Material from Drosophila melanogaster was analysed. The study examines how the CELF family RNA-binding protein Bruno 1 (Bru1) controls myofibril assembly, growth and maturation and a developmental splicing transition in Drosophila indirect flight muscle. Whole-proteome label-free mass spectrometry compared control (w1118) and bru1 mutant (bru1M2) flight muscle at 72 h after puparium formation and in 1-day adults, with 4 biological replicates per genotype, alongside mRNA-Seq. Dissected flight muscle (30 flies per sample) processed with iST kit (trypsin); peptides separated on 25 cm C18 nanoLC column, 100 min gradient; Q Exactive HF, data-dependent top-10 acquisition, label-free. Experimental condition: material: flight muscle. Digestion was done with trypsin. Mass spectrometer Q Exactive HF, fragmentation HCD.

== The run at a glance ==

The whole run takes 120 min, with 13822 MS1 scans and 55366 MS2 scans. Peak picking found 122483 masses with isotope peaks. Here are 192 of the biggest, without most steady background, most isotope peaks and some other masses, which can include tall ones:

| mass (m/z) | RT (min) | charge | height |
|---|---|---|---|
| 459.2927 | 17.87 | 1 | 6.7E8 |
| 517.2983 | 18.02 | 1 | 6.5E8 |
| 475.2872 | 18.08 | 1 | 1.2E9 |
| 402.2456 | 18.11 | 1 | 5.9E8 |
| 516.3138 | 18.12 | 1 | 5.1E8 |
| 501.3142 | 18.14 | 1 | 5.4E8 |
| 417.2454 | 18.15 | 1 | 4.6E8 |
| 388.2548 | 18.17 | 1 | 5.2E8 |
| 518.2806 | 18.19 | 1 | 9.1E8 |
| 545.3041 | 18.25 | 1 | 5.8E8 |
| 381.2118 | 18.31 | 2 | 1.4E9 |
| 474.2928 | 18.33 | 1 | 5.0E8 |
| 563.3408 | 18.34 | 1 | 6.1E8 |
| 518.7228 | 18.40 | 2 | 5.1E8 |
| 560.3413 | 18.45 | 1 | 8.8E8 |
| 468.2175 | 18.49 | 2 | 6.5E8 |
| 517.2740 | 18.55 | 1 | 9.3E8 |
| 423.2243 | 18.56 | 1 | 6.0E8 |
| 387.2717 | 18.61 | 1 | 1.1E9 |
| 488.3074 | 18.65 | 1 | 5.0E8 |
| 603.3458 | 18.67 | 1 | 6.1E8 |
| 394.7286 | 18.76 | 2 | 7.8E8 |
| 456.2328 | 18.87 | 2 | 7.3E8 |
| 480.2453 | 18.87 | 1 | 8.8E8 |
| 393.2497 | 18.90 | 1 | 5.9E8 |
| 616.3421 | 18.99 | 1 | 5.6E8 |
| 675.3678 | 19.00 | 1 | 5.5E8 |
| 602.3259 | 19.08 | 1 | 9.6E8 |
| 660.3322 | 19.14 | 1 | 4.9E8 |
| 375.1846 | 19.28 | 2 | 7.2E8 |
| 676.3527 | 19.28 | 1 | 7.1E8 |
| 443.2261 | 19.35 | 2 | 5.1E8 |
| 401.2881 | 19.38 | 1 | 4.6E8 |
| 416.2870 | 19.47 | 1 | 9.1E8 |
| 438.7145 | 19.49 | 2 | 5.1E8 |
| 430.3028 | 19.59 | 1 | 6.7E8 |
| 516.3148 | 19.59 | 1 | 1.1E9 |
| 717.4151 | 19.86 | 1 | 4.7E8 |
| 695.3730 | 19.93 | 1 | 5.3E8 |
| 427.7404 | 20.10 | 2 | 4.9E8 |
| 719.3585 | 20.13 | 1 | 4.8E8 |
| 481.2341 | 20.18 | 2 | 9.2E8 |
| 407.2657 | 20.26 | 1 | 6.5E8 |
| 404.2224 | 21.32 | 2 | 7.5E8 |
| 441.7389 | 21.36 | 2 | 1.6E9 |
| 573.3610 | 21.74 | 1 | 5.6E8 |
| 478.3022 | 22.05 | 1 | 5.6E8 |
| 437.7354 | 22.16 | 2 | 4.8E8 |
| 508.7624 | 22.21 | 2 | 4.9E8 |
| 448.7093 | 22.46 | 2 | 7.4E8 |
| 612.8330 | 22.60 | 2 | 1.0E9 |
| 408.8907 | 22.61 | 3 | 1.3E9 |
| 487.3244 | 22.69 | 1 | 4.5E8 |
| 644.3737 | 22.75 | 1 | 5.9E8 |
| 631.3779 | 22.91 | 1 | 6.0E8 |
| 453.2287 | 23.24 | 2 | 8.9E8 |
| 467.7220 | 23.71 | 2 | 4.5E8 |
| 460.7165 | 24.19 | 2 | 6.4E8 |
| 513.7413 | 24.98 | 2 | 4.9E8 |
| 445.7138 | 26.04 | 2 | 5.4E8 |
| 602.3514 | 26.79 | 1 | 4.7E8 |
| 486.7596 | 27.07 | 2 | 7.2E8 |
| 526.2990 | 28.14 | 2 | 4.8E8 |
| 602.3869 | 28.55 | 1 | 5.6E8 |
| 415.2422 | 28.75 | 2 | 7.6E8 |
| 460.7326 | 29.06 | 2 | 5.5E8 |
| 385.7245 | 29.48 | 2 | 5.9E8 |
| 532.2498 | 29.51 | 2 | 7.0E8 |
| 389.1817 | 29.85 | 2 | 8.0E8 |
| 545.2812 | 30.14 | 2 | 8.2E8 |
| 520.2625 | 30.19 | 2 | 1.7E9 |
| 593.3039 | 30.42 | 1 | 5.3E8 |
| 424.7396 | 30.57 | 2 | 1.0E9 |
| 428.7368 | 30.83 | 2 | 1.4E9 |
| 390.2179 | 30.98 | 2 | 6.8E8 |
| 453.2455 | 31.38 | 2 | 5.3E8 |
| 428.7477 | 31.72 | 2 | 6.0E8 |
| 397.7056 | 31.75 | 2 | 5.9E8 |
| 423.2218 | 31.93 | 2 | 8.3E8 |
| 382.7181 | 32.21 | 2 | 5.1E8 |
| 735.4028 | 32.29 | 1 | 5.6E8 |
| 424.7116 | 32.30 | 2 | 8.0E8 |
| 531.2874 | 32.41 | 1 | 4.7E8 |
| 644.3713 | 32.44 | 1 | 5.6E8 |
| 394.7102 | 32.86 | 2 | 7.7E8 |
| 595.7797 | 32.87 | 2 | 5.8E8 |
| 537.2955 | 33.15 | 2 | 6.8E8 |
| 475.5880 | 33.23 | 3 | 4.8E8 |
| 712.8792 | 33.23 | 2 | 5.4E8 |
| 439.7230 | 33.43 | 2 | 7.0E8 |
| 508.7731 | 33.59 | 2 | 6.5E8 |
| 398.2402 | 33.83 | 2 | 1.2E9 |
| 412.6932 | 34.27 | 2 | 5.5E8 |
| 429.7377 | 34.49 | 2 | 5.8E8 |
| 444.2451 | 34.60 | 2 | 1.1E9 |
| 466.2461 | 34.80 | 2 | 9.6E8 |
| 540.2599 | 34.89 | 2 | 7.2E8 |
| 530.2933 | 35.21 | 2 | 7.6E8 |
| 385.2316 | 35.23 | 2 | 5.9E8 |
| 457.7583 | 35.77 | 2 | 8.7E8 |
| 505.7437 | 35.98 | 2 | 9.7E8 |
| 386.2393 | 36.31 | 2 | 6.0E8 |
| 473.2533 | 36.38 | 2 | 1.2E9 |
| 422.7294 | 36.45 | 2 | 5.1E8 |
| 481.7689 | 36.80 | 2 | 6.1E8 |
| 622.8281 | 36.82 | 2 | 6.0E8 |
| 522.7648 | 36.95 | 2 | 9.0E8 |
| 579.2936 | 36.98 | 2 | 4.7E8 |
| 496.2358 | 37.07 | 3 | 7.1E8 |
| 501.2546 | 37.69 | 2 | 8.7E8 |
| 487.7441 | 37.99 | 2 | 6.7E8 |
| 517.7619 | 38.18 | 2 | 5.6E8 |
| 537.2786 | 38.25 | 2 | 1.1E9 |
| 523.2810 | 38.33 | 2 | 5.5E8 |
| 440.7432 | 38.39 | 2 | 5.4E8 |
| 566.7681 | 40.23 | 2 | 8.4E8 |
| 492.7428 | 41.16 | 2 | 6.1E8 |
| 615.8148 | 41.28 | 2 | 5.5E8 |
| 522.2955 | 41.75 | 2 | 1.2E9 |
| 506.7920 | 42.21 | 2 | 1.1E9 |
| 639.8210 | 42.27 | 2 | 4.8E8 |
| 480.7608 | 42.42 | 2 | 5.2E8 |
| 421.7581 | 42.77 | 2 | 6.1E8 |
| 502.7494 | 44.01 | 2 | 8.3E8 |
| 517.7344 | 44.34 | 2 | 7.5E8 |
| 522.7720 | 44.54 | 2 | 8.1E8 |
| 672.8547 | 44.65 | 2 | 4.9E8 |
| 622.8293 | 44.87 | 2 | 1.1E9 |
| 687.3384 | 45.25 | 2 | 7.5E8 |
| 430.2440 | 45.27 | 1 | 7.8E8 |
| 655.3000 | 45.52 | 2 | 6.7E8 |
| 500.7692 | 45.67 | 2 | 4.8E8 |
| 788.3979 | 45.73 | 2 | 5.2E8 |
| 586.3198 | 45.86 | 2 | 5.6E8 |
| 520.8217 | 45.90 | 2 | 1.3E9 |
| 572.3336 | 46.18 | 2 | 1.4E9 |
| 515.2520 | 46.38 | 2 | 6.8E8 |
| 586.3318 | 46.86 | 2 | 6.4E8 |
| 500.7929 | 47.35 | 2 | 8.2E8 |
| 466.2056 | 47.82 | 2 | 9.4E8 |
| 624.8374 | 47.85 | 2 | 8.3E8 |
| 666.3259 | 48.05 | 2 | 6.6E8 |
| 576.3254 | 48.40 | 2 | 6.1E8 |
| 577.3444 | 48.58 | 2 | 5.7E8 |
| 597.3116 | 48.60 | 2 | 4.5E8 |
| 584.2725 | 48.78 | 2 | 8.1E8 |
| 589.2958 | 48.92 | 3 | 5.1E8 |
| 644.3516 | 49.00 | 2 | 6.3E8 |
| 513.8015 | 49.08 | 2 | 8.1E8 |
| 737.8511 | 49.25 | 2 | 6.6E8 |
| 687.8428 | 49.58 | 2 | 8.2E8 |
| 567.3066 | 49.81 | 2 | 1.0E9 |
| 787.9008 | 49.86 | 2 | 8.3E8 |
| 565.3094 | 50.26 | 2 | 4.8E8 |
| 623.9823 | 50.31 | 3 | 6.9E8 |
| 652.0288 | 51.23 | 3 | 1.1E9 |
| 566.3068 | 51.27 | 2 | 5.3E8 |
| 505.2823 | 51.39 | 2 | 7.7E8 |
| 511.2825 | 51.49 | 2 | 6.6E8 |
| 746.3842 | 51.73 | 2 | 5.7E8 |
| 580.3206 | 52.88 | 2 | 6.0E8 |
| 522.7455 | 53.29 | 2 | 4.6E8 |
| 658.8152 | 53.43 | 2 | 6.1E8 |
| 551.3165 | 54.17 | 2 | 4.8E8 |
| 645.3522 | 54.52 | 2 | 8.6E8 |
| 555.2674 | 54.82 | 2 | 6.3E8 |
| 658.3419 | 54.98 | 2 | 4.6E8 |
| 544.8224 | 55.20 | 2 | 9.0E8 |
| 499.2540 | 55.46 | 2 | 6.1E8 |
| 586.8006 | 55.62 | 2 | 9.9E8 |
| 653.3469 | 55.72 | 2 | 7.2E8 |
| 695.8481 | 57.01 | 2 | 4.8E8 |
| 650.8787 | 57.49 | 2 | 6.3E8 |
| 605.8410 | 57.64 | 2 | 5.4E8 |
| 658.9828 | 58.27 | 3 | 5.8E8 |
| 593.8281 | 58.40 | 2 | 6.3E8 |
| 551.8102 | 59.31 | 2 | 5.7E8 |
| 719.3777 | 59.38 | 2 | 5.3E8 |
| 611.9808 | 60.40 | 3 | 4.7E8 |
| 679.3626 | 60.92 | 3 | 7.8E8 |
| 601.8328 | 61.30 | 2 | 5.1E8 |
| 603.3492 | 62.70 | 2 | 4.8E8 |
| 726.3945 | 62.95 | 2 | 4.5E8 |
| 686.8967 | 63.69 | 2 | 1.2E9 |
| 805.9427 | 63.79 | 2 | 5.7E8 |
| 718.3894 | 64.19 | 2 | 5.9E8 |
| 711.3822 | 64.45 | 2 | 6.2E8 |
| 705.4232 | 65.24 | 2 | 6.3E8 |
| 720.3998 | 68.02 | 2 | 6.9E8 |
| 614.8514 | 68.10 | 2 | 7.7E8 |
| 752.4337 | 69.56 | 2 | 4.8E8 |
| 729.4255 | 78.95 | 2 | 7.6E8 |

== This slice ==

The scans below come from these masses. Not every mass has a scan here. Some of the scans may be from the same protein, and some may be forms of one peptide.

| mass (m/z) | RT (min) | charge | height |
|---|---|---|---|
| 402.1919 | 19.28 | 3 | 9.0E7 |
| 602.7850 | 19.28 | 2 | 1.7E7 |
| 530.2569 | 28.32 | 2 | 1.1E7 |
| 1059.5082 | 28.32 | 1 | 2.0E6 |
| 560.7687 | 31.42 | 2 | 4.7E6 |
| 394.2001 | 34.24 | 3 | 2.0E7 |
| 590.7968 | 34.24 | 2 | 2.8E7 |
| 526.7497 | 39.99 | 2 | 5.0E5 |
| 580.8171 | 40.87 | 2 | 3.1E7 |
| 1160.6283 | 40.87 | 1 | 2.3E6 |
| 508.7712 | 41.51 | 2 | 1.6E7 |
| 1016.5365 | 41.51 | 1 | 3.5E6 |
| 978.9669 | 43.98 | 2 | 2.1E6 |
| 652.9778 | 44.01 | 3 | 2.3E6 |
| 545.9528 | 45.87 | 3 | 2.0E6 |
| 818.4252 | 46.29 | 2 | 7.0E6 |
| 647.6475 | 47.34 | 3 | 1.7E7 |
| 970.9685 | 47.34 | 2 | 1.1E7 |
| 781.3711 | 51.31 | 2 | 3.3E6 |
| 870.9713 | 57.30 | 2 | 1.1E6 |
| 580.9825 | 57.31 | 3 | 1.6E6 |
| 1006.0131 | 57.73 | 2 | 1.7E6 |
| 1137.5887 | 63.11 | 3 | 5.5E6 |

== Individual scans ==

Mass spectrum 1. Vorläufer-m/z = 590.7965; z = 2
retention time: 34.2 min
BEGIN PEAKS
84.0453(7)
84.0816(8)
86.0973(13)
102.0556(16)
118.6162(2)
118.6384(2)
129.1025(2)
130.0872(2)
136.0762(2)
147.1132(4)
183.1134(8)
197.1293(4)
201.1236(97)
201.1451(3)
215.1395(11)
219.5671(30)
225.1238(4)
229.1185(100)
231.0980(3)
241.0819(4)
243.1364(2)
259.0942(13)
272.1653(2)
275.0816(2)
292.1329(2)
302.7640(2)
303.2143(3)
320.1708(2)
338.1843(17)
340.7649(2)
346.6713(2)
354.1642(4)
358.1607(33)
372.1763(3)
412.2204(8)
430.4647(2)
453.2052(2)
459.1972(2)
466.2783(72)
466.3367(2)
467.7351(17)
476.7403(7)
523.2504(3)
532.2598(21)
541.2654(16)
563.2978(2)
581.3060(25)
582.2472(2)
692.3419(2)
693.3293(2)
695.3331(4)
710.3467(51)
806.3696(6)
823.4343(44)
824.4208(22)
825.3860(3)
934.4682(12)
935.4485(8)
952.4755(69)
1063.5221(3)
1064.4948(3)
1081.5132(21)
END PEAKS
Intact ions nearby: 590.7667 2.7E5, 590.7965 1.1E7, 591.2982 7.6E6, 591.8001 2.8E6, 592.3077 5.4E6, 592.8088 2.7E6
Rank 1: VEELEDYRK
Match confidence: 99%
Protein: Titin (sls, Q9I7U4)
Fragment ions:
| m/z | ion |
|---|---|
| 84.0453 | immonium E-H2O |
| 84.0816 | immonium K-NH3 |
| 86.0973 | immonium L/I |
| 102.0556 | immonium E |
| 129.1025 | y1-H2O |
| 130.0872 | y1-NH3 |
| 136.0762 | immonium Y |
| 147.1132 | y1 |
| 201.1236 | a2 |
| 215.1395 | internal EL-CO |
| 225.1238 | internal EL-H2O |
| 229.1185 | b2 |
| 231.0980 | internal EE-CO |
| 241.0819 | internal EE-H2O |
| 243.1364 | internal EL |
| 259.0942 | internal EE |
| 303.2143 | y2 |
| 320.1708 | internal YR |
| 346.6713 | y5-H2O++ |
| 354.1642 | internal EEL-H2O |
| 358.1607 | b3 |
| 372.1763 | internal EEL |
| 412.2204 | y6++ |
| 466.2783 | y3 |
| 467.7351 | y7-H2O++ |
| 476.7403 | y7++ |
| 532.2598 | y8-H2O++ |
| 541.2654 | y8++ |
| 563.2978 | y4-H2O |
| 581.3060 | y4 |
| 692.3419 | y5-H2O |
| 710.3467 | y5 |
| 823.4343 | y6 |
| 934.4682 | y7-H2O |
| 935.4485 | y7-NH3 |
| 952.4755 | y7 |
| 1064.4948 | y8-NH3 |
| 1081.5132 | y8 |

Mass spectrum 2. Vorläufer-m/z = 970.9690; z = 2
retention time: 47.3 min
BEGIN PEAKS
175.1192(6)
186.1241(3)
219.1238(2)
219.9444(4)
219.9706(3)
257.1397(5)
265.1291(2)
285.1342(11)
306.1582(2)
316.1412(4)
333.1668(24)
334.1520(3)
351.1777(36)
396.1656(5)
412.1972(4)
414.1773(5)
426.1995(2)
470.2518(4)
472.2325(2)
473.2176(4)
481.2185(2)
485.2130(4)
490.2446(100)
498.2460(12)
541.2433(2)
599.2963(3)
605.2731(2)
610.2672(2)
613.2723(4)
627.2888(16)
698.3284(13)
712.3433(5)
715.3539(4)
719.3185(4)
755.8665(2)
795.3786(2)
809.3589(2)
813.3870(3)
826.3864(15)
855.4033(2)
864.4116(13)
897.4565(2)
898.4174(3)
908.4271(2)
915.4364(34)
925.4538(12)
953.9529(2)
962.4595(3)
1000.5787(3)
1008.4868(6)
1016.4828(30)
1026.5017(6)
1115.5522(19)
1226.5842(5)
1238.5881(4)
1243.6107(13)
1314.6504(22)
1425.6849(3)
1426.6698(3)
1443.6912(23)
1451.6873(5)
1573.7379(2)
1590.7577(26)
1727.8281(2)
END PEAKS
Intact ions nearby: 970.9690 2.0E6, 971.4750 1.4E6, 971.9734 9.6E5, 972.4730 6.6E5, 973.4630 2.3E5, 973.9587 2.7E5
Rank 1: NVHFEAQVTPVNDPSMR
Match confidence: 99%
Protein: Titin (sls, Q9I7U4)
Fragment ions:
| m/z | ion |
|---|---|
| 175.1192 | y1 |
| 186.1241 | a2 |
| 257.1397 | internal HF-CO |
| 285.1342 | internal HF |
| 306.1582 | y2 |
| 333.1668 | b3-H2O |
| 334.1520 | b3-NH3 |
| 351.1777 | b3 |
| 396.1656 | internal HFE-H2O |
| 414.1773 | internal HFE |
| 426.1995 | internal PVND |
| 470.2518 | a4 |
| 472.2325 | y4-H2O |
| 473.2176 | y4-NH3 |
| 481.2185 | b4-NH3 |
| 485.2130 | internal HFEA |
| 490.2446 | y4 |
| 498.2460 | b4 |
| 599.2963 | a5 |
| 605.2731 | y5 |
| 610.2672 | b5-NH3 |
| 627.2888 | b5 |
| 698.3284 | b6 |
| 719.3185 | y6 |
| 809.3589 | b7-NH3 |
| 826.3864 | b7 |
| 855.4033 | y15-H2O++ |
| 864.4116 | y15++ |
| 897.4565 | a8 |
| 898.4174 | y8-NH3 |
| 908.4271 | b8-NH3 |
| 915.4364 | y8 |
| 925.4538 | b8 |
| 962.4595 | parent-NH3++ |
| 1008.4868 | b9-H2O |
| 1016.4828 | y9 |
| 1026.5017 | b9 |
| 1115.5522 | y10 |
| 1226.5842 | y11-NH3 |
| 1243.6107 | y11 |
| 1314.6504 | y12 |
| 1425.6849 | y13-H2O |
| 1426.6698 | y13-NH3 |
| 1443.6912 | y13 |
| 1451.6873 | b13 |
| 1573.7379 | y14-NH3 |
| 1590.7577 | y14 |
| 1727.8281 | y15 |

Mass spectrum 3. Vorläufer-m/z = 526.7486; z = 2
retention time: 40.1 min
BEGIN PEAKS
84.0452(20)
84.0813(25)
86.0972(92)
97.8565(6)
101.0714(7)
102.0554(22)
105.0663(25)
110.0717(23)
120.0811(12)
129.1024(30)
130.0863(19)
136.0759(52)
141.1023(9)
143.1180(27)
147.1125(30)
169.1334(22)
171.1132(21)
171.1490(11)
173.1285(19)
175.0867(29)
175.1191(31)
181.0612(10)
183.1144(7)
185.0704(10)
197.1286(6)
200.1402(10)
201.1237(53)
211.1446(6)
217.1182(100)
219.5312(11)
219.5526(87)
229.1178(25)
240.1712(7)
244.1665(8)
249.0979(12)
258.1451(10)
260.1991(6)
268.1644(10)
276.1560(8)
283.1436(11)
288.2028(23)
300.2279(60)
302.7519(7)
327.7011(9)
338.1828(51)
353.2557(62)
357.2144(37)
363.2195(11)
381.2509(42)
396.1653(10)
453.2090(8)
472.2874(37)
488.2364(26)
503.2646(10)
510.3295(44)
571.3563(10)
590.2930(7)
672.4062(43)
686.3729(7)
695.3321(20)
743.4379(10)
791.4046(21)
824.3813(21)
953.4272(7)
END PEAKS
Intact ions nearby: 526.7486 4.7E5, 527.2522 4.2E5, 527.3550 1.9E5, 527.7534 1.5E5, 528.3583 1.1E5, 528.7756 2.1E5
Against scan 1, this peptide measures about 128.10 Da lighter. Shared peaks include that scan's b2. Moved by the same mass: that scan's y2 to 175.1191 (y1 here), y3 to 338.1828 (y2 here), y4 to 453.2090 (y3 here), y6 to 695.3321 (y5 here), y7 to 824.3813 (y6 here).
Rank 1: VEELEDYR
Match confidence: 99%
Protein: Titin (sls, Q9I7U4)
Fragment ions:
| m/z | ion |
|---|---|
| 84.0452 | immonium E-H2O |
| 86.0972 | immonium L/I |
| 102.0554 | immonium E |
| 136.0759 | immonium Y |
| 175.1191 | y1 |
| 201.1237 | a2 |
| 229.1178 | b2 |
| 338.1828 | y2 |
| 453.2090 | y3 |
| 695.3321 | y5 |
| 824.3813 | y6 |
| 953.4272 | y7 |

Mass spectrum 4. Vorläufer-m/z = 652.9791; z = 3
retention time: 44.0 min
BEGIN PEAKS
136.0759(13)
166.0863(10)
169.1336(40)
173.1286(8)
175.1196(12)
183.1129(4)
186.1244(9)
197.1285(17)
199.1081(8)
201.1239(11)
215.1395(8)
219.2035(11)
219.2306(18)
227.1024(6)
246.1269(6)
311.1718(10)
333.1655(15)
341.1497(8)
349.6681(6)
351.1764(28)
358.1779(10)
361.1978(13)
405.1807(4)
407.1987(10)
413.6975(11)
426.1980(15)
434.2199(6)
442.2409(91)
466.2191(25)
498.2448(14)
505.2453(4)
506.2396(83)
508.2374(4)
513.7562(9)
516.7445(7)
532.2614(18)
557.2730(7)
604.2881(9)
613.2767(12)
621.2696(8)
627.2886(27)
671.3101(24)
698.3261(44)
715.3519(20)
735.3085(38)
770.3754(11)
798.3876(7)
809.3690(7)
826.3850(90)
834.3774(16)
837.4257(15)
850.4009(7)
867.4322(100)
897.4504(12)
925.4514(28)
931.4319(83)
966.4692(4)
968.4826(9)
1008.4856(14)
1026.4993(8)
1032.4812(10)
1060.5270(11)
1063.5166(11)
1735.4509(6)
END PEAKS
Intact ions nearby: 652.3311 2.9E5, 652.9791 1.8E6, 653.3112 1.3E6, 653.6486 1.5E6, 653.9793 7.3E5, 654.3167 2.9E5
Compared with scan 2, the neutral mass is about 15.99 Da heavier. Shared peaks include that scan's b3, b4, b5, b6, b7, b8, b9 and y1. Shifted by that mass: that scan's y4 to 506.2396, y5 to 621.2696, y6 to 735.3085, y8 to 931.4319, y9 to 1032.4812.
Rank 1: NVHFEAQVTPVNDPSM[Oxidation]R
Match confidence: 99%
Protein: Titin (sls, Q9I7U4)
Fragment ions:
| m/z | ion |
|---|---|
| 169.1336 | internal PV-CO |
| 173.1286 | internal VT-CO |
| 175.1196 | y1 |
| 183.1129 | internal VT-H2O |
| 186.1244 | a2 |
| 197.1285 | internal PV |
| 199.1081 | internal TP |
| 201.1239 | internal VT |
| 311.1718 | internal PVN |
| 333.1655 | b3-H2O |
| 341.1497 | b6-NH3++ |
| 349.6681 | b6++ |
| 351.1764 | b3 |
| 405.1807 | b7-NH3++ |
| 413.6975 | b7++ |
| 426.1980 | internal PVND |
| 434.2199 | y8-CH4SO++ |
| 442.2409 | y4-CH4SO |
| 466.2191 | y8++ |
| 498.2448 | b4 |
| 505.2453 | b9-NH3++ |
| 506.2396 | y4 |
| 508.2374 | y9-NH3++ |
| 513.7562 | b9++ |
| 516.7445 | y9++ |
| 557.2730 | y10-H2O++ |
| 621.2696 | y5 |
| 627.2886 | b5 |
| 671.3101 | y6-CH4SO |
| 698.3261 | b6 |
| 735.3085 | y6 |
| 770.3754 | y7-CH4SO |
| 798.3876 | a7 |
| 809.3690 | b7-NH3 |
| 826.3850 | b7 |
| 834.3774 | y7 |
| 867.4322 | y8-CH4SO |
| 925.4514 | b8 |
| 931.4319 | y8 |
| 968.4826 | y9-CH4SO |
| 1008.4856 | b9-H2O |
| 1026.4993 | b9 |
| 1032.4812 | y9 |

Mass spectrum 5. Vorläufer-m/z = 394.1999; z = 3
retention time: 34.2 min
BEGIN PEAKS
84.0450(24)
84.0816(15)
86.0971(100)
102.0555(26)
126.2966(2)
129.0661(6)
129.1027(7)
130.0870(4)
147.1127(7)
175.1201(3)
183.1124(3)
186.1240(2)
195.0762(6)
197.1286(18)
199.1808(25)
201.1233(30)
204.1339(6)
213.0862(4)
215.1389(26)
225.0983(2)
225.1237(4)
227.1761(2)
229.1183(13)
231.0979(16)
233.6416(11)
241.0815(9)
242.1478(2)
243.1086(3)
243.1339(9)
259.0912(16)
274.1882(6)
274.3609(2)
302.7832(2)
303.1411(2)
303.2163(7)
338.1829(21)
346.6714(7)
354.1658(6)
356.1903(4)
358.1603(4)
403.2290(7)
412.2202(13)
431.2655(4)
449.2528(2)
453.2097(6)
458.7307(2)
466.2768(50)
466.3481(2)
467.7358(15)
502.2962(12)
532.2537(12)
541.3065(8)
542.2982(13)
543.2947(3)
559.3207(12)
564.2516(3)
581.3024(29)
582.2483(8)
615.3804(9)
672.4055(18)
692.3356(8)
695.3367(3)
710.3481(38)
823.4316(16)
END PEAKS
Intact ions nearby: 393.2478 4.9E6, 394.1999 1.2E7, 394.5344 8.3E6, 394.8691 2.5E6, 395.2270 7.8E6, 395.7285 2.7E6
The same neutral mass as scan 1, at another charge and at about the same time. The peaks in common include scan 1's b3, y1, y2, y3, y4, y5, y6 and y6++.
Rank 1: VEELEDYRK
Match confidence: 99%
Protein: Titin (sls, Q9I7U4)
Fragment ions:
| m/z | ion |
|---|---|
| 84.0450 | immonium E-H2O |
| 84.0816 | immonium K-NH3 |
| 86.0971 | immonium L/I |
| 102.0555 | immonium E |
| 129.1027 | y1-H2O |
| 130.0870 | y1-NH3 |
| 147.1127 | y1 |
| 201.1233 | a2 |
| 215.1389 | internal EL-CO |
| 225.1237 | internal EL-H2O |
| 229.1183 | b2 |
| 231.0979 | internal EE-CO |
| 233.6416 | y3++ |
| 241.0815 | internal EE-H2O |
| 243.1339 | internal EL |
| 259.0912 | internal EE |
| 303.2163 | y2 |
| 346.6714 | y5-H2O++ |
| 358.1603 | b3 |
| 412.2202 | y6++ |
| 449.2528 | y3-NH3 |
| 466.2768 | y3 |
| 467.7358 | y7-H2O++ |
| 532.2537 | y8-H2O++ |
| 581.3024 | y4 |
| 692.3356 | y5-H2O |
| 710.3481 | y5 |
| 823.4316 | y6 |

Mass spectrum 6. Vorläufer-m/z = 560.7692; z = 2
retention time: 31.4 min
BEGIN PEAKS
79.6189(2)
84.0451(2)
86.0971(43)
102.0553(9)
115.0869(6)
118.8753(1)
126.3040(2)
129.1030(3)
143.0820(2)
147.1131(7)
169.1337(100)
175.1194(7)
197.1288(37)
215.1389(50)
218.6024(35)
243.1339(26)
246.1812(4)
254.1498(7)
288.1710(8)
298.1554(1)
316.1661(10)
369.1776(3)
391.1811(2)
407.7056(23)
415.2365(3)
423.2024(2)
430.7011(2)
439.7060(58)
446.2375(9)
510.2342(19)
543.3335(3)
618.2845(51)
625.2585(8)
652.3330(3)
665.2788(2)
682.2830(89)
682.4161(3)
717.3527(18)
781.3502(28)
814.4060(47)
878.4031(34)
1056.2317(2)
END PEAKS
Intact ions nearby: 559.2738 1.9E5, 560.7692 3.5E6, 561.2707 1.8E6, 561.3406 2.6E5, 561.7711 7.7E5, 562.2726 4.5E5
Rank 1: LEPVGDSTM[Oxidation]R
Match confidence: 99%
Protein: Titin (sls, Q9I7U4)
Fragment ions:
| m/z | ion |
|---|---|
| 84.0451 | immonium E-H2O |
| 86.0971 | immonium L/I |
| 102.0553 | immonium E |
| 169.1337 | internal PV-CO |
| 175.1194 | y1 |
| 197.1288 | internal PV |
| 215.1389 | a2 |
| 243.1339 | b2 |
| 254.1498 | internal PVG |
| 369.1776 | internal PVGD |
| 391.1811 | y7++ |
| 407.7056 | y8-CH4SO++ |
| 423.2024 | y3 |
| 430.7011 | y8-H2O++ |
| 439.7060 | y8++ |
| 446.2375 | y4-CH4SO |
| 510.2342 | y4 |
| 618.2845 | y6-CH4SO |
| 625.2585 | y5 |
| 682.2830 | y6 |
| 717.3527 | y7-CH4SO |
| 781.3502 | y7 |
| 814.4060 | y8-CH4SO |
| 878.4031 | y8 |

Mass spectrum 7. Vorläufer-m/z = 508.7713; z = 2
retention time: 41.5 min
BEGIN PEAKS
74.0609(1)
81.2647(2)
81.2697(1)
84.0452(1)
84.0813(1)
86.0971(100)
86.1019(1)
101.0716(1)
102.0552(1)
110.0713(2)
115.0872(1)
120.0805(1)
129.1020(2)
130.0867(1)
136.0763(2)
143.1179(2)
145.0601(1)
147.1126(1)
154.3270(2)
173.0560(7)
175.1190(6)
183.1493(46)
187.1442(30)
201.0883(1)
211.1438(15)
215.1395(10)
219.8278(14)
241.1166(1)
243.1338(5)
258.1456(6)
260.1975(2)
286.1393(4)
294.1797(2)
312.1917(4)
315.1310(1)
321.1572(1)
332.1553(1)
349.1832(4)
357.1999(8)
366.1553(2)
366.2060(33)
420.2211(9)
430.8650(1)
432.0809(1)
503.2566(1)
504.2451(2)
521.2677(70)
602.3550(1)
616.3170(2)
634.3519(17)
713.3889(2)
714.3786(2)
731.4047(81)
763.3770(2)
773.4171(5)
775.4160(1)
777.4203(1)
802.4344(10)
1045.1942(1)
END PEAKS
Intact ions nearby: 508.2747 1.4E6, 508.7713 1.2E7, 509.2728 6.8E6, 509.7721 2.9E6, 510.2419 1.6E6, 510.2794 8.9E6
Rank 1: DGLPITASSR
Match confidence: 99%
Protein: Titin (sls, Q9I7U4)
Fragment ions:
| m/z | ion |
|---|---|
| 74.0609 | immonium T |
| 86.0971 | immonium L/I |
| 145.0601 | a2 |
| 173.0560 | b2 |
| 175.1190 | y1 |
| 183.1493 | internal LP-CO |
| 187.1442 | internal IT-CO |
| 211.1438 | internal LP |
| 215.1395 | internal IT |
| 258.1456 | a3 |
| 286.1393 | b3 |
| 294.1797 | internal PIT-H2O |
| 312.1917 | internal PIT |
| 332.1553 | y3-NH3 |
| 349.1832 | y3 |
| 357.1999 | y7-H2O++ |
| 366.2060 | y7++ |
| 420.2211 | y4 |
| 503.2566 | y5-H2O |
| 504.2451 | y5-NH3 |
| 521.2677 | y5 |
| 634.3519 | y6 |
| 713.3889 | y7-H2O |
| 714.3786 | y7-NH3 |
| 731.4047 | y7 |

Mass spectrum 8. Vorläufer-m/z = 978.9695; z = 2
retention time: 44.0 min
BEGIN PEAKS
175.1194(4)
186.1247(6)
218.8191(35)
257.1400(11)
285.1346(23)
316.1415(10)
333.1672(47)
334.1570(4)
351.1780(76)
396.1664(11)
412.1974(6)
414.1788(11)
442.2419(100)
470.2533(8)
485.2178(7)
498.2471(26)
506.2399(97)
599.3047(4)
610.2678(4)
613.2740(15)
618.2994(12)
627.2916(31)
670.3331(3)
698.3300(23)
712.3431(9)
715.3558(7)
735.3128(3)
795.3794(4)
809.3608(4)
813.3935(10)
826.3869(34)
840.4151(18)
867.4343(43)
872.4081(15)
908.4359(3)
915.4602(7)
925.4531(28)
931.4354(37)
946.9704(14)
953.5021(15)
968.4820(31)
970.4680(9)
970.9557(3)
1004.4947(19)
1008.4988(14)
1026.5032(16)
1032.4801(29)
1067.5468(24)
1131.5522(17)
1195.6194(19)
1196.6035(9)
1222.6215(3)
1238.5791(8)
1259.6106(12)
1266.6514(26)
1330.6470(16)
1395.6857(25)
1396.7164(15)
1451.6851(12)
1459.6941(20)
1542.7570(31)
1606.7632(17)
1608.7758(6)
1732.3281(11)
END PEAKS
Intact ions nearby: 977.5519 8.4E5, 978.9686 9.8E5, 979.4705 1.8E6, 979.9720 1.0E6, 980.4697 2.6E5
The same neutral mass as scan 4, in a different charge state and at about the same time. The peaks in common include scan 4's b7, b8, b9, y1, y4, y6, y8 and y9.
Rank 1: NVHFEAQVTPVNDPSM[Oxidation]R
Match confidence: 99%
Protein: Titin (sls, Q9I7U4)
Fragment ions:
| m/z | ion |
|---|---|
| 175.1194 | y1 |
| 186.1247 | a2 |
| 257.1400 | internal HF-CO |
| 285.1346 | internal HF |
| 333.1672 | b3-H2O |
| 334.1570 | b3-NH3 |
| 351.1780 | b3 |
| 396.1664 | internal HFE-H2O |
| 414.1788 | internal HFE |
| 442.2419 | y4-CH4SO |
| 470.2533 | a4 |
| 485.2178 | internal HFEA |
| 498.2471 | b4 |
| 506.2399 | y4 |
| 610.2678 | b5-NH3 |
| 627.2916 | b5 |
| 670.3331 | a6 |
| 698.3300 | b6 |
| 735.3128 | y6 |
| 795.3794 | y14-NH3++ |
| 809.3608 | b7-NH3 |
| 826.3869 | b7 |
| 840.4151 | y15-CH4SO++ |
| 867.4343 | y8-CH4SO |
| 872.4081 | y15++ |
| 908.4359 | b8-NH3 |
| 925.4531 | b8 |
| 931.4354 | y8 |
| 946.9704 | parent-CH4SO++ |
| 968.4820 | y9-CH4SO |
| 1008.4988 | b9-H2O |
| 1026.5032 | b9 |
| 1032.4801 | y9 |
| 1067.5468 | y10-CH4SO |
| 1131.5522 | y10 |
| 1222.6215 | b11 |
| 1259.6106 | y11 |
| 1266.6514 | y12-CH4SO |
| 1330.6470 | y12 |
| 1395.6857 | y13-CH4SO |
| 1451.6851 | b13 |
| 1459.6941 | y13 |
| 1542.7570 | y14-CH4SO |
| 1606.7632 | y14 |

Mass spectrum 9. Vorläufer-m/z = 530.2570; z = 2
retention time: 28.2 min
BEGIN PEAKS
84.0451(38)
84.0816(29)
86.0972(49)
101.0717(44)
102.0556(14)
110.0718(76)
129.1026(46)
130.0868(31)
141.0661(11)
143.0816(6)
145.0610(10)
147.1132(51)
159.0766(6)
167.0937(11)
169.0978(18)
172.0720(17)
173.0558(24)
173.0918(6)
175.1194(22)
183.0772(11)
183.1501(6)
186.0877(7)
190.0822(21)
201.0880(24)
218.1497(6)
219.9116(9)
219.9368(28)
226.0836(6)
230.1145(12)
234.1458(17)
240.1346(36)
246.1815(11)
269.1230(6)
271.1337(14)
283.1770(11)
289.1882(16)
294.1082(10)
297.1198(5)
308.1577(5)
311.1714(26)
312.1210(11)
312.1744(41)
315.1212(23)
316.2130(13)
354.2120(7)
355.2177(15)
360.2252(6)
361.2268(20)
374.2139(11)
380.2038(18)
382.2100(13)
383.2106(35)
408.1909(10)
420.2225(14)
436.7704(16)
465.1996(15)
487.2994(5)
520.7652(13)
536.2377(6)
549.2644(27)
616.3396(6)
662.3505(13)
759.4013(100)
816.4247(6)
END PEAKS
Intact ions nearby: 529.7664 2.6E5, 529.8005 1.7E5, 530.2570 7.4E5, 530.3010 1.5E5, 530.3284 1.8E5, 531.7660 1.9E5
Rank 1: DGQPLEASSR
Match confidence: 99%
Protein: Titin (sls, Q9I7U4)
Fragment ions:
| m/z | ion |
|---|---|
| 84.0451 | immonium E-H2O |
| 86.0972 | immonium L/I |
| 101.0717 | immonium Q |
| 102.0556 | immonium E |
| 145.0610 | a2 |
| 173.0558 | b2 |
| 175.1194 | y1 |
| 380.2038 | y7++ |
| 420.2225 | y4 |
| 549.2644 | y5 |
| 662.3505 | y6 |
| 759.4013 | y7 |

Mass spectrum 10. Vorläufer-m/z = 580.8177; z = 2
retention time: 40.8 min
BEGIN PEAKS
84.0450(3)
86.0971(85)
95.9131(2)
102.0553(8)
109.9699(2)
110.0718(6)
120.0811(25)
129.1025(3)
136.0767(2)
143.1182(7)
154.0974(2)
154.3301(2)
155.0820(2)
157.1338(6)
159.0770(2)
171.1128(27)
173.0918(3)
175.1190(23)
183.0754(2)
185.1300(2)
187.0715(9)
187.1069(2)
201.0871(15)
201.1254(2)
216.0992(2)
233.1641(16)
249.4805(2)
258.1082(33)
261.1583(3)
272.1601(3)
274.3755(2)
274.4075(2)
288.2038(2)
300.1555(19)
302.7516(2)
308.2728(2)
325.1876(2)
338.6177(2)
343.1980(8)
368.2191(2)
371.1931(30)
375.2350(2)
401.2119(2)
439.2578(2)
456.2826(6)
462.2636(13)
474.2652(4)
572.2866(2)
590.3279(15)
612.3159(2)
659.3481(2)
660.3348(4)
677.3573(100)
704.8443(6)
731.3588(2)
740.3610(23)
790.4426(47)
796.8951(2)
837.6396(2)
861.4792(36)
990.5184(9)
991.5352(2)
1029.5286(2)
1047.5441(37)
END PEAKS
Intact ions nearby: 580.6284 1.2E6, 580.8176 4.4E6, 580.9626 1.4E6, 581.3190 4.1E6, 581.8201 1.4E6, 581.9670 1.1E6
Rank 1: IGEAISQSSIR
Match confidence: 99%
Protein: Titin (sls, Q9I7U4)
Fragment ions:
| m/z | ion |
|---|---|
| 84.0450 | immonium E-H2O |
| 86.0971 | immonium L/I |
| 102.0553 | immonium E |
| 143.1182 | a2 |
| 157.1338 | internal AI-CO |
| 159.0770 | internal GE-CO |
| 171.1128 | b2 |
| 173.0918 | internal EA-CO |
| 175.1190 | y1 |
| 183.0754 | internal EA-H2O |
| 185.1300 | internal AI |
| 187.0715 | internal GE |
| 201.0871 | internal EA |
| 201.1254 | internal IS |
| 216.0992 | internal SQ |
| 258.1082 | internal GEA |
| 272.1601 | a3 |
| 288.2038 | y2 |
| 300.1555 | b3 |
| 343.1980 | a4 |
| 371.1931 | b4 |
| 375.2350 | y3 |
| 462.2636 | y4 |
| 590.3279 | y5 |
| 659.3481 | y6-H2O |
| 660.3348 | y6-NH3 |
| 677.3573 | y6 |
| 790.4426 | y7 |
| 861.4792 | y8 |
| 990.5184 | y9 |
| 1029.5286 | y10-H2O |
| 1047.5441 | y10 |

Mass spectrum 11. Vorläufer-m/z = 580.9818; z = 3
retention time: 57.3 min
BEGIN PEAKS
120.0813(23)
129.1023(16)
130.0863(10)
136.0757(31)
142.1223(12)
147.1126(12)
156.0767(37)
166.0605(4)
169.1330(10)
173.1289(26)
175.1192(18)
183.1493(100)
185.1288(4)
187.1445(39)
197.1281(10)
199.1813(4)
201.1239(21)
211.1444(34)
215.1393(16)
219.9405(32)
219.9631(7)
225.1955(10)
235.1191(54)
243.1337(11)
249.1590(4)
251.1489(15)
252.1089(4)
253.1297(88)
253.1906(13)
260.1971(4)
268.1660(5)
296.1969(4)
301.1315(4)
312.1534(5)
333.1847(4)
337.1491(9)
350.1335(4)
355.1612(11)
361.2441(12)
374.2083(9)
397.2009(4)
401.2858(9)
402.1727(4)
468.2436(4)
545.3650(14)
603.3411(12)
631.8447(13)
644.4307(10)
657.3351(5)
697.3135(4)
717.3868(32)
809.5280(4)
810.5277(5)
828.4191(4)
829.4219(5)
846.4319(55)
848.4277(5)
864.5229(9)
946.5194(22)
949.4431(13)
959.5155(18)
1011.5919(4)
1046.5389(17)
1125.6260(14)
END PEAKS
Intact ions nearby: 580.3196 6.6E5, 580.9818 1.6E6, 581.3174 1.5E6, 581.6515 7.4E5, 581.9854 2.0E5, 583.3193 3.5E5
Rank 1: ITTYHNFGYVALTIK
Match confidence: 99%
Protein: Titin (sls, Q9I7U4)
Fragment ions:
| m/z | ion |
|---|---|
| 120.0813 | immonium F |
| 129.1023 | y1-H2O |
| 130.0863 | y1-NH3 |
| 136.0757 | immonium Y |
| 147.1126 | y1 |
| 187.1445 | a2 |
| 197.1281 | b2-H2O |
| 215.1393 | b2 |
| 260.1971 | y2 |
| 361.2441 | y3 |
| 545.3650 | y5 |
| 631.8447 | y11++ |
| 644.4307 | y6 |
| 864.5229 | y8 |
| 1011.5919 | y9 |
| 1125.6260 | y10 |
Another precursor seems to contribute: LSIENSDLLR, charge 2, m/z 580.32; its peaks: y1 175.1192, b2 201.1239, y3 401.2858, y5 603.3411, y6 717.3868, y7 846.4319, y8 959.5155

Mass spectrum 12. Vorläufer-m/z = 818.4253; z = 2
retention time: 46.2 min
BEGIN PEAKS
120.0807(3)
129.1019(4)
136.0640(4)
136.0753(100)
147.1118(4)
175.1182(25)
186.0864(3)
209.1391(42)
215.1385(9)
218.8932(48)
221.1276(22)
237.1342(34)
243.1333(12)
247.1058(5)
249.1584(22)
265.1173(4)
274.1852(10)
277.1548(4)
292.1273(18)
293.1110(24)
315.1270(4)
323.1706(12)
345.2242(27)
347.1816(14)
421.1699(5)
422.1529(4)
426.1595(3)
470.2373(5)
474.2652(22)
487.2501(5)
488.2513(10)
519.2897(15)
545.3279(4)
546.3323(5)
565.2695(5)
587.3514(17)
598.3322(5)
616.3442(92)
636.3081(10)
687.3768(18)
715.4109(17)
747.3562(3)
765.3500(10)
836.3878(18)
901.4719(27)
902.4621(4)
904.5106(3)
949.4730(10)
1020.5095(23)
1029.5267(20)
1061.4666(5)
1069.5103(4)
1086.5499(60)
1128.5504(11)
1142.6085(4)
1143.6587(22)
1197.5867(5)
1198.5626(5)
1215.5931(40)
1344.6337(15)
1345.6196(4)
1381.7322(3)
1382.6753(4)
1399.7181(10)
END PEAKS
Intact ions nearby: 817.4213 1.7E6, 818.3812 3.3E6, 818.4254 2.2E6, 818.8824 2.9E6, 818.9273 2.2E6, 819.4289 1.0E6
Rank 1: HVQEAAEAIAPPQFK
Match confidence: 99%
Protein: Titin (sls, Q9I7U4)
Fragment ions:
| m/z | ion |
|---|---|
| 120.0807 | immonium F |
| 129.1019 | y1-H2O |
| 147.1118 | y1 |
| 209.1391 | a2 |
| 237.1342 | b2 |
| 277.1548 | y2-NH3 |
| 323.1706 | internal PPQ |
| 347.1816 | b3-H2O |
| 470.2373 | internal PPQF |
| 519.2897 | y4 |
| 565.2695 | b5 |
| 616.3442 | y5 |
| 636.3081 | b6 |
| 687.3768 | y6 |
| 765.3500 | b7 |
| 836.3878 | b8 |
| 949.4730 | b9 |
| 1020.5095 | b10 |
| 1142.6085 | y11 |
| 1197.5867 | b12-NH3 |
| 1399.7181 | y13 |

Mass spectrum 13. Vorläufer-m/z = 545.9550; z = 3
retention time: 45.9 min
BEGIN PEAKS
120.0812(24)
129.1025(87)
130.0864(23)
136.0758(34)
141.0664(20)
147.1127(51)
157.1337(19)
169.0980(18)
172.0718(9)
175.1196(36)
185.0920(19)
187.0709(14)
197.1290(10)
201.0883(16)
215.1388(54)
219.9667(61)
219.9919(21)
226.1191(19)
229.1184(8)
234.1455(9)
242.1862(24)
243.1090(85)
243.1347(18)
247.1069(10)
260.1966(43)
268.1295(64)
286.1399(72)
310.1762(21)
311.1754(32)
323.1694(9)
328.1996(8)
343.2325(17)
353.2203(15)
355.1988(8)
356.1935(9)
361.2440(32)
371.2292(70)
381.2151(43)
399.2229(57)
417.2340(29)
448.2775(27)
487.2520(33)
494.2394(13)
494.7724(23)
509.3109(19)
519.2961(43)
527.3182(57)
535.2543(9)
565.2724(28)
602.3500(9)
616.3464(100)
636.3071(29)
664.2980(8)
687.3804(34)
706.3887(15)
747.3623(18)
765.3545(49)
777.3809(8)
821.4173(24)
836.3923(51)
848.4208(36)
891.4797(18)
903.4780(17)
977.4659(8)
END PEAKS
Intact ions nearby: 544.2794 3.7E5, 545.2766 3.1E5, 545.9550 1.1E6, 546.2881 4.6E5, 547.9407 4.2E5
The same neutral mass as scan 12, in a different charge state and at about the same time. The peaks in common include scan 12's b5, b6, b7, b8, y1, y4, y5 and y6.
Rank 1: HVQEAAEAIAPPQFK
Match confidence: 99%
Protein: Titin (sls, Q9I7U4)
Fragment ions:
| m/z | ion |
|---|---|
| 120.0812 | immonium F |
| 129.1025 | y1-H2O |
| 130.0864 | y1-NH3 |
| 147.1127 | y1 |
| 323.1694 | internal PPQ |
| 353.2203 | internal AIAP |
| 494.2394 | b4 |
| 519.2961 | y4 |
| 565.2724 | b5 |
| 616.3464 | y5 |
| 636.3071 | b6 |
| 687.3804 | y6 |
| 765.3545 | b7 |
| 836.3923 | b8 |

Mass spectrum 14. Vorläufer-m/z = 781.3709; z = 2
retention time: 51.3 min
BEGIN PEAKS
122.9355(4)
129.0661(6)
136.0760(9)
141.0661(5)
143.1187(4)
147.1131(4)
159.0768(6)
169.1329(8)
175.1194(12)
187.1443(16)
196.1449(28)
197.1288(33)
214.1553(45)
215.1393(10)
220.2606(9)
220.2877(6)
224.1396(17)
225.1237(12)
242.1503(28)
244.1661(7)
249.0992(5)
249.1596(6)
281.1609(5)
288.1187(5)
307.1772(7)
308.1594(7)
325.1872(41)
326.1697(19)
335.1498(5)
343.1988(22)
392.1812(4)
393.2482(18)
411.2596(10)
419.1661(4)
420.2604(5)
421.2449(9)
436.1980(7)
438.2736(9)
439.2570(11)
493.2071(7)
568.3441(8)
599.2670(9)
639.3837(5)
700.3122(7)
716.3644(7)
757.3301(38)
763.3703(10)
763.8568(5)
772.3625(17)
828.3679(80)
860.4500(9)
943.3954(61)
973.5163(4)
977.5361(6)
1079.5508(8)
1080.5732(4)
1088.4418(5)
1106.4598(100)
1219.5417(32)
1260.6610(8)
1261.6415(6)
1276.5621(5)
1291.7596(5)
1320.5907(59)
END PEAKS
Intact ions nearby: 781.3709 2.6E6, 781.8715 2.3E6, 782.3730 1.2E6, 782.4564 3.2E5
Rank 1: QLTIYDAGTYTC[Carbamidomethyl]R
Match confidence: 99%
Protein: Titin (sls, Q9I7U4)
Fragment ions:
| m/z | ion |
|---|---|
| 129.0661 | internal AG |
| 136.0760 | immonium Y |
| 141.0661 | internal GT-H2O |
| 159.0768 | internal GT |
| 175.1194 | y1 |
| 187.1443 | internal LT-CO |
| 197.1288 | internal LT-H2O |
| 214.1553 | a2 |
| 215.1393 | internal LT |
| 224.1396 | b2-H2O |
| 225.1237 | b2-NH3 |
| 242.1503 | b2 |
| 325.1872 | b3-H2O |
| 326.1697 | b3-NH3 |
| 335.1498 | y2 |
| 343.1988 | b3 |
| 392.1812 | internal IYD |
| 436.1980 | y3 |
| 438.2736 | b4-H2O |
| 439.2570 | b4-NH3 |
| 599.2670 | y4 |
| 700.3122 | y5 |
| 716.3644 | b6-H2O |
| 757.3301 | y6 |
| 772.3625 | parent-H2O++ |
| 828.3679 | y7 |
| 943.3954 | y8 |
| 1088.4418 | y9-H2O |
| 1106.4598 | y9 |
| 1219.5417 | y10 |
| 1320.5907 | y11 |

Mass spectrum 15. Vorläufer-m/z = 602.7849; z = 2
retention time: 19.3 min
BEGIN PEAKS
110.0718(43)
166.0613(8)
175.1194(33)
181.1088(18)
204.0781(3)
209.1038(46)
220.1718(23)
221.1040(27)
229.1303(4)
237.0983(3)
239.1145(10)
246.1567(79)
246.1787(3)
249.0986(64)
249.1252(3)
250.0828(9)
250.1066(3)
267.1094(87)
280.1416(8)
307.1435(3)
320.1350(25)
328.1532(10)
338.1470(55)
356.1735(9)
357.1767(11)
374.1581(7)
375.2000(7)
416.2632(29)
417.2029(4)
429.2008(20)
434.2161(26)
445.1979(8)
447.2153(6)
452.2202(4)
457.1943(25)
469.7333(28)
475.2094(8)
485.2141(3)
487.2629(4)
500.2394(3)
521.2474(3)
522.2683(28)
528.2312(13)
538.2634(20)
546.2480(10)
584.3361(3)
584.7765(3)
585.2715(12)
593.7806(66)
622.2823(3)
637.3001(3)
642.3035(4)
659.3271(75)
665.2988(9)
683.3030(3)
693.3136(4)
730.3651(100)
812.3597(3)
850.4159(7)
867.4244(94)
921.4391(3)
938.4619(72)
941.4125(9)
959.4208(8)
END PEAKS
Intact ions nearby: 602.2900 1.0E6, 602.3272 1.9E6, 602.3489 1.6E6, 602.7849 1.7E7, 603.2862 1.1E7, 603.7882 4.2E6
Rank 1: EHAHAHFEAR
Match confidence: 99%
Protein: Titin (sls, Q9I7U4)
Fragment ions:
| m/z | ion |
|---|---|
| 110.0718 | immonium H |
| 175.1194 | y1 |
| 181.1088 | internal HA-CO |
| 209.1038 | internal HA |
| 229.1303 | y2-NH3 |
| 239.1145 | a2 |
| 246.1567 | y2 |
| 249.0986 | b2-H2O |
| 267.1094 | b2 |
| 280.1416 | internal AHA |
| 320.1350 | b3-H2O |
| 338.1470 | b3 |
| 356.1735 | internal AHF |
| 357.1767 | y6-NH3++ |
| 375.2000 | y3 |
| 417.2029 | internal HAHA |
| 434.2161 | y7++ |
| 457.1943 | b4-H2O |
| 469.7333 | y8++ |
| 475.2094 | b4 |
| 485.2141 | internal AHFE |
| 522.2683 | y4 |
| 528.2312 | b5-H2O |
| 538.2634 | y9++ |
| 546.2480 | b5 |
| 593.7806 | parent-H2O++ |
| 642.3035 | y5-NH3 |
| 659.3271 | y5 |
| 665.2988 | b6-H2O |
| 683.3030 | b6 |
| 730.3651 | y6 |
| 812.3597 | b7-H2O |
| 867.4244 | y7 |
| 921.4391 | y8-NH3 |
| 938.4619 | y8 |
| 941.4125 | b8-H2O |
| 959.4208 | b8 |

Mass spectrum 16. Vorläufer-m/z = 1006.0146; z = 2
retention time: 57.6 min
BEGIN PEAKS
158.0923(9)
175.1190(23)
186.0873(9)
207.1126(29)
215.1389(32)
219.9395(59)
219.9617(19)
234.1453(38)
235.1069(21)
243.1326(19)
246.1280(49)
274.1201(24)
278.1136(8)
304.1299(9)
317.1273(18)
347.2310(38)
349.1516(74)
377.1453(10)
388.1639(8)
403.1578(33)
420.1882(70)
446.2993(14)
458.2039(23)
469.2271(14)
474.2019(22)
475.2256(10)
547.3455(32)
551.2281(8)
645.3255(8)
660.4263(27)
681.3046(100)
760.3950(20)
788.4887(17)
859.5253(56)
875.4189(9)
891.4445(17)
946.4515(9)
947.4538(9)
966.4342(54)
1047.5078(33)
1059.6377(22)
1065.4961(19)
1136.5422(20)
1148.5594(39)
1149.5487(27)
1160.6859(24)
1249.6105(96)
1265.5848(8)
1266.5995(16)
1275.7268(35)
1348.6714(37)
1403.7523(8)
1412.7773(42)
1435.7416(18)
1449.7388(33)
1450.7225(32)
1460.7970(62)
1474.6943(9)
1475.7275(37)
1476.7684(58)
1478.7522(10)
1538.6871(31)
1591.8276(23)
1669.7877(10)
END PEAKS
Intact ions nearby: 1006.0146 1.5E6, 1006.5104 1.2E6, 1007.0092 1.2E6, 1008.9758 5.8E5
Rank 1: AYNAMGQDTTVAQLTVISK
Match confidence: 99%
Protein: Titin (sls, Q9I7U4)
Fragment ions:
| m/z | ion |
|---|---|
| 207.1126 | a2 |
| 234.1453 | y2 |
| 235.1069 | b2 |
| 317.1273 | internal NAM |
| 347.2310 | y3 |
| 349.1516 | b3 |
| 388.1639 | internal AMGQ |
| 403.1578 | b4-NH3 |
| 420.1882 | b4 |
| 446.2993 | y4 |
| 547.3455 | y5 |
| 551.2281 | b5 |
| 660.4263 | y6 |
| 788.4887 | y7 |
| 859.5253 | y8 |
| 1059.6377 | y10 |
| 1160.6859 | y11 |
| 1275.7268 | y12 |
| 1403.7523 | y13 |
| 1460.7970 | y14 |
| 1591.8276 | y15 |
Another precursor seems to contribute: ELVGYTVTTTADNAETGLR, charge 2, m/z 1006.01; its peaks: y1 175.1190, b2 243.1326, y7 760.3950, y8 875.4189, y10 1047.5078, y11 1148.5594, y12 1249.6105, y13 1348.6714

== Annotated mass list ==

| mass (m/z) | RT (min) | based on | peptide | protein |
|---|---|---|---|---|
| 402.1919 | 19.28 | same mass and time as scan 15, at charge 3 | EHAHAHFEAR | sls |
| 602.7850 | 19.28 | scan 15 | EHAHAHFEAR | sls |
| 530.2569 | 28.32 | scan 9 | DGQPLEASSR | sls |
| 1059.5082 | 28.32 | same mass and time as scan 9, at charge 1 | DGQPLEASSR | sls |
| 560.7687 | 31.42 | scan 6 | LEPVGDSTM[Oxidation]R | sls |
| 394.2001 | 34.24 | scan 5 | VEELEDYRK | sls |
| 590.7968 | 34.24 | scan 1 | VEELEDYRK | sls |
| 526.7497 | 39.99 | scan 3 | VEELEDYR | sls |
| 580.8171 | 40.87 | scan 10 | IGEAISQSSIR | sls |
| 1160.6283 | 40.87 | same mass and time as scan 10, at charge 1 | IGEAISQSSIR | sls |
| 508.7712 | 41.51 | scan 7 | DGLPITASSR | sls |
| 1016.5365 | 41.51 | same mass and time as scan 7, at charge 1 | DGLPITASSR | sls |
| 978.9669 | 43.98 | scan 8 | NVHFEAQVTPVNDPSM[Oxidation]R | sls |
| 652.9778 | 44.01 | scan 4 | NVHFEAQVTPVNDPSM[Oxidation]R | sls |
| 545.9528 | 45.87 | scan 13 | HVQEAAEAIAPPQFK | sls |
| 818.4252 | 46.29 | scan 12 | HVQEAAEAIAPPQFK | sls |
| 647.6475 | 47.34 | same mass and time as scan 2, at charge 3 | NVHFEAQVTPVNDPSMR | sls |
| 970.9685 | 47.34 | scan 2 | NVHFEAQVTPVNDPSMR | sls |
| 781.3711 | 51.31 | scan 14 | QLTIYDAGTYTC[Carbamidomethyl]R | sls |
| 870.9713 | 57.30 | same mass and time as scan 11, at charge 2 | ITTYHNFGYVALTIK | sls |
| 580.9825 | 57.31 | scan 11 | ITTYHNFGYVALTIK | sls |
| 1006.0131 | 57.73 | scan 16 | AYNAMGQDTTVAQLTVISK | sls |
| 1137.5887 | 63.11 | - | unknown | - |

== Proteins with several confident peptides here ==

- Scans 1, 2, 3, 4, 5, 6, 7, 8, 9, 10, 11, 12, 13, 14, 15 and 16: 12 peptides of Titin (sls, Q9I7U4). These scans cover residues 768-784, 790-799, 832-842, 865-873, 879-893, 904-923 and 929-985 of its 18141 residues.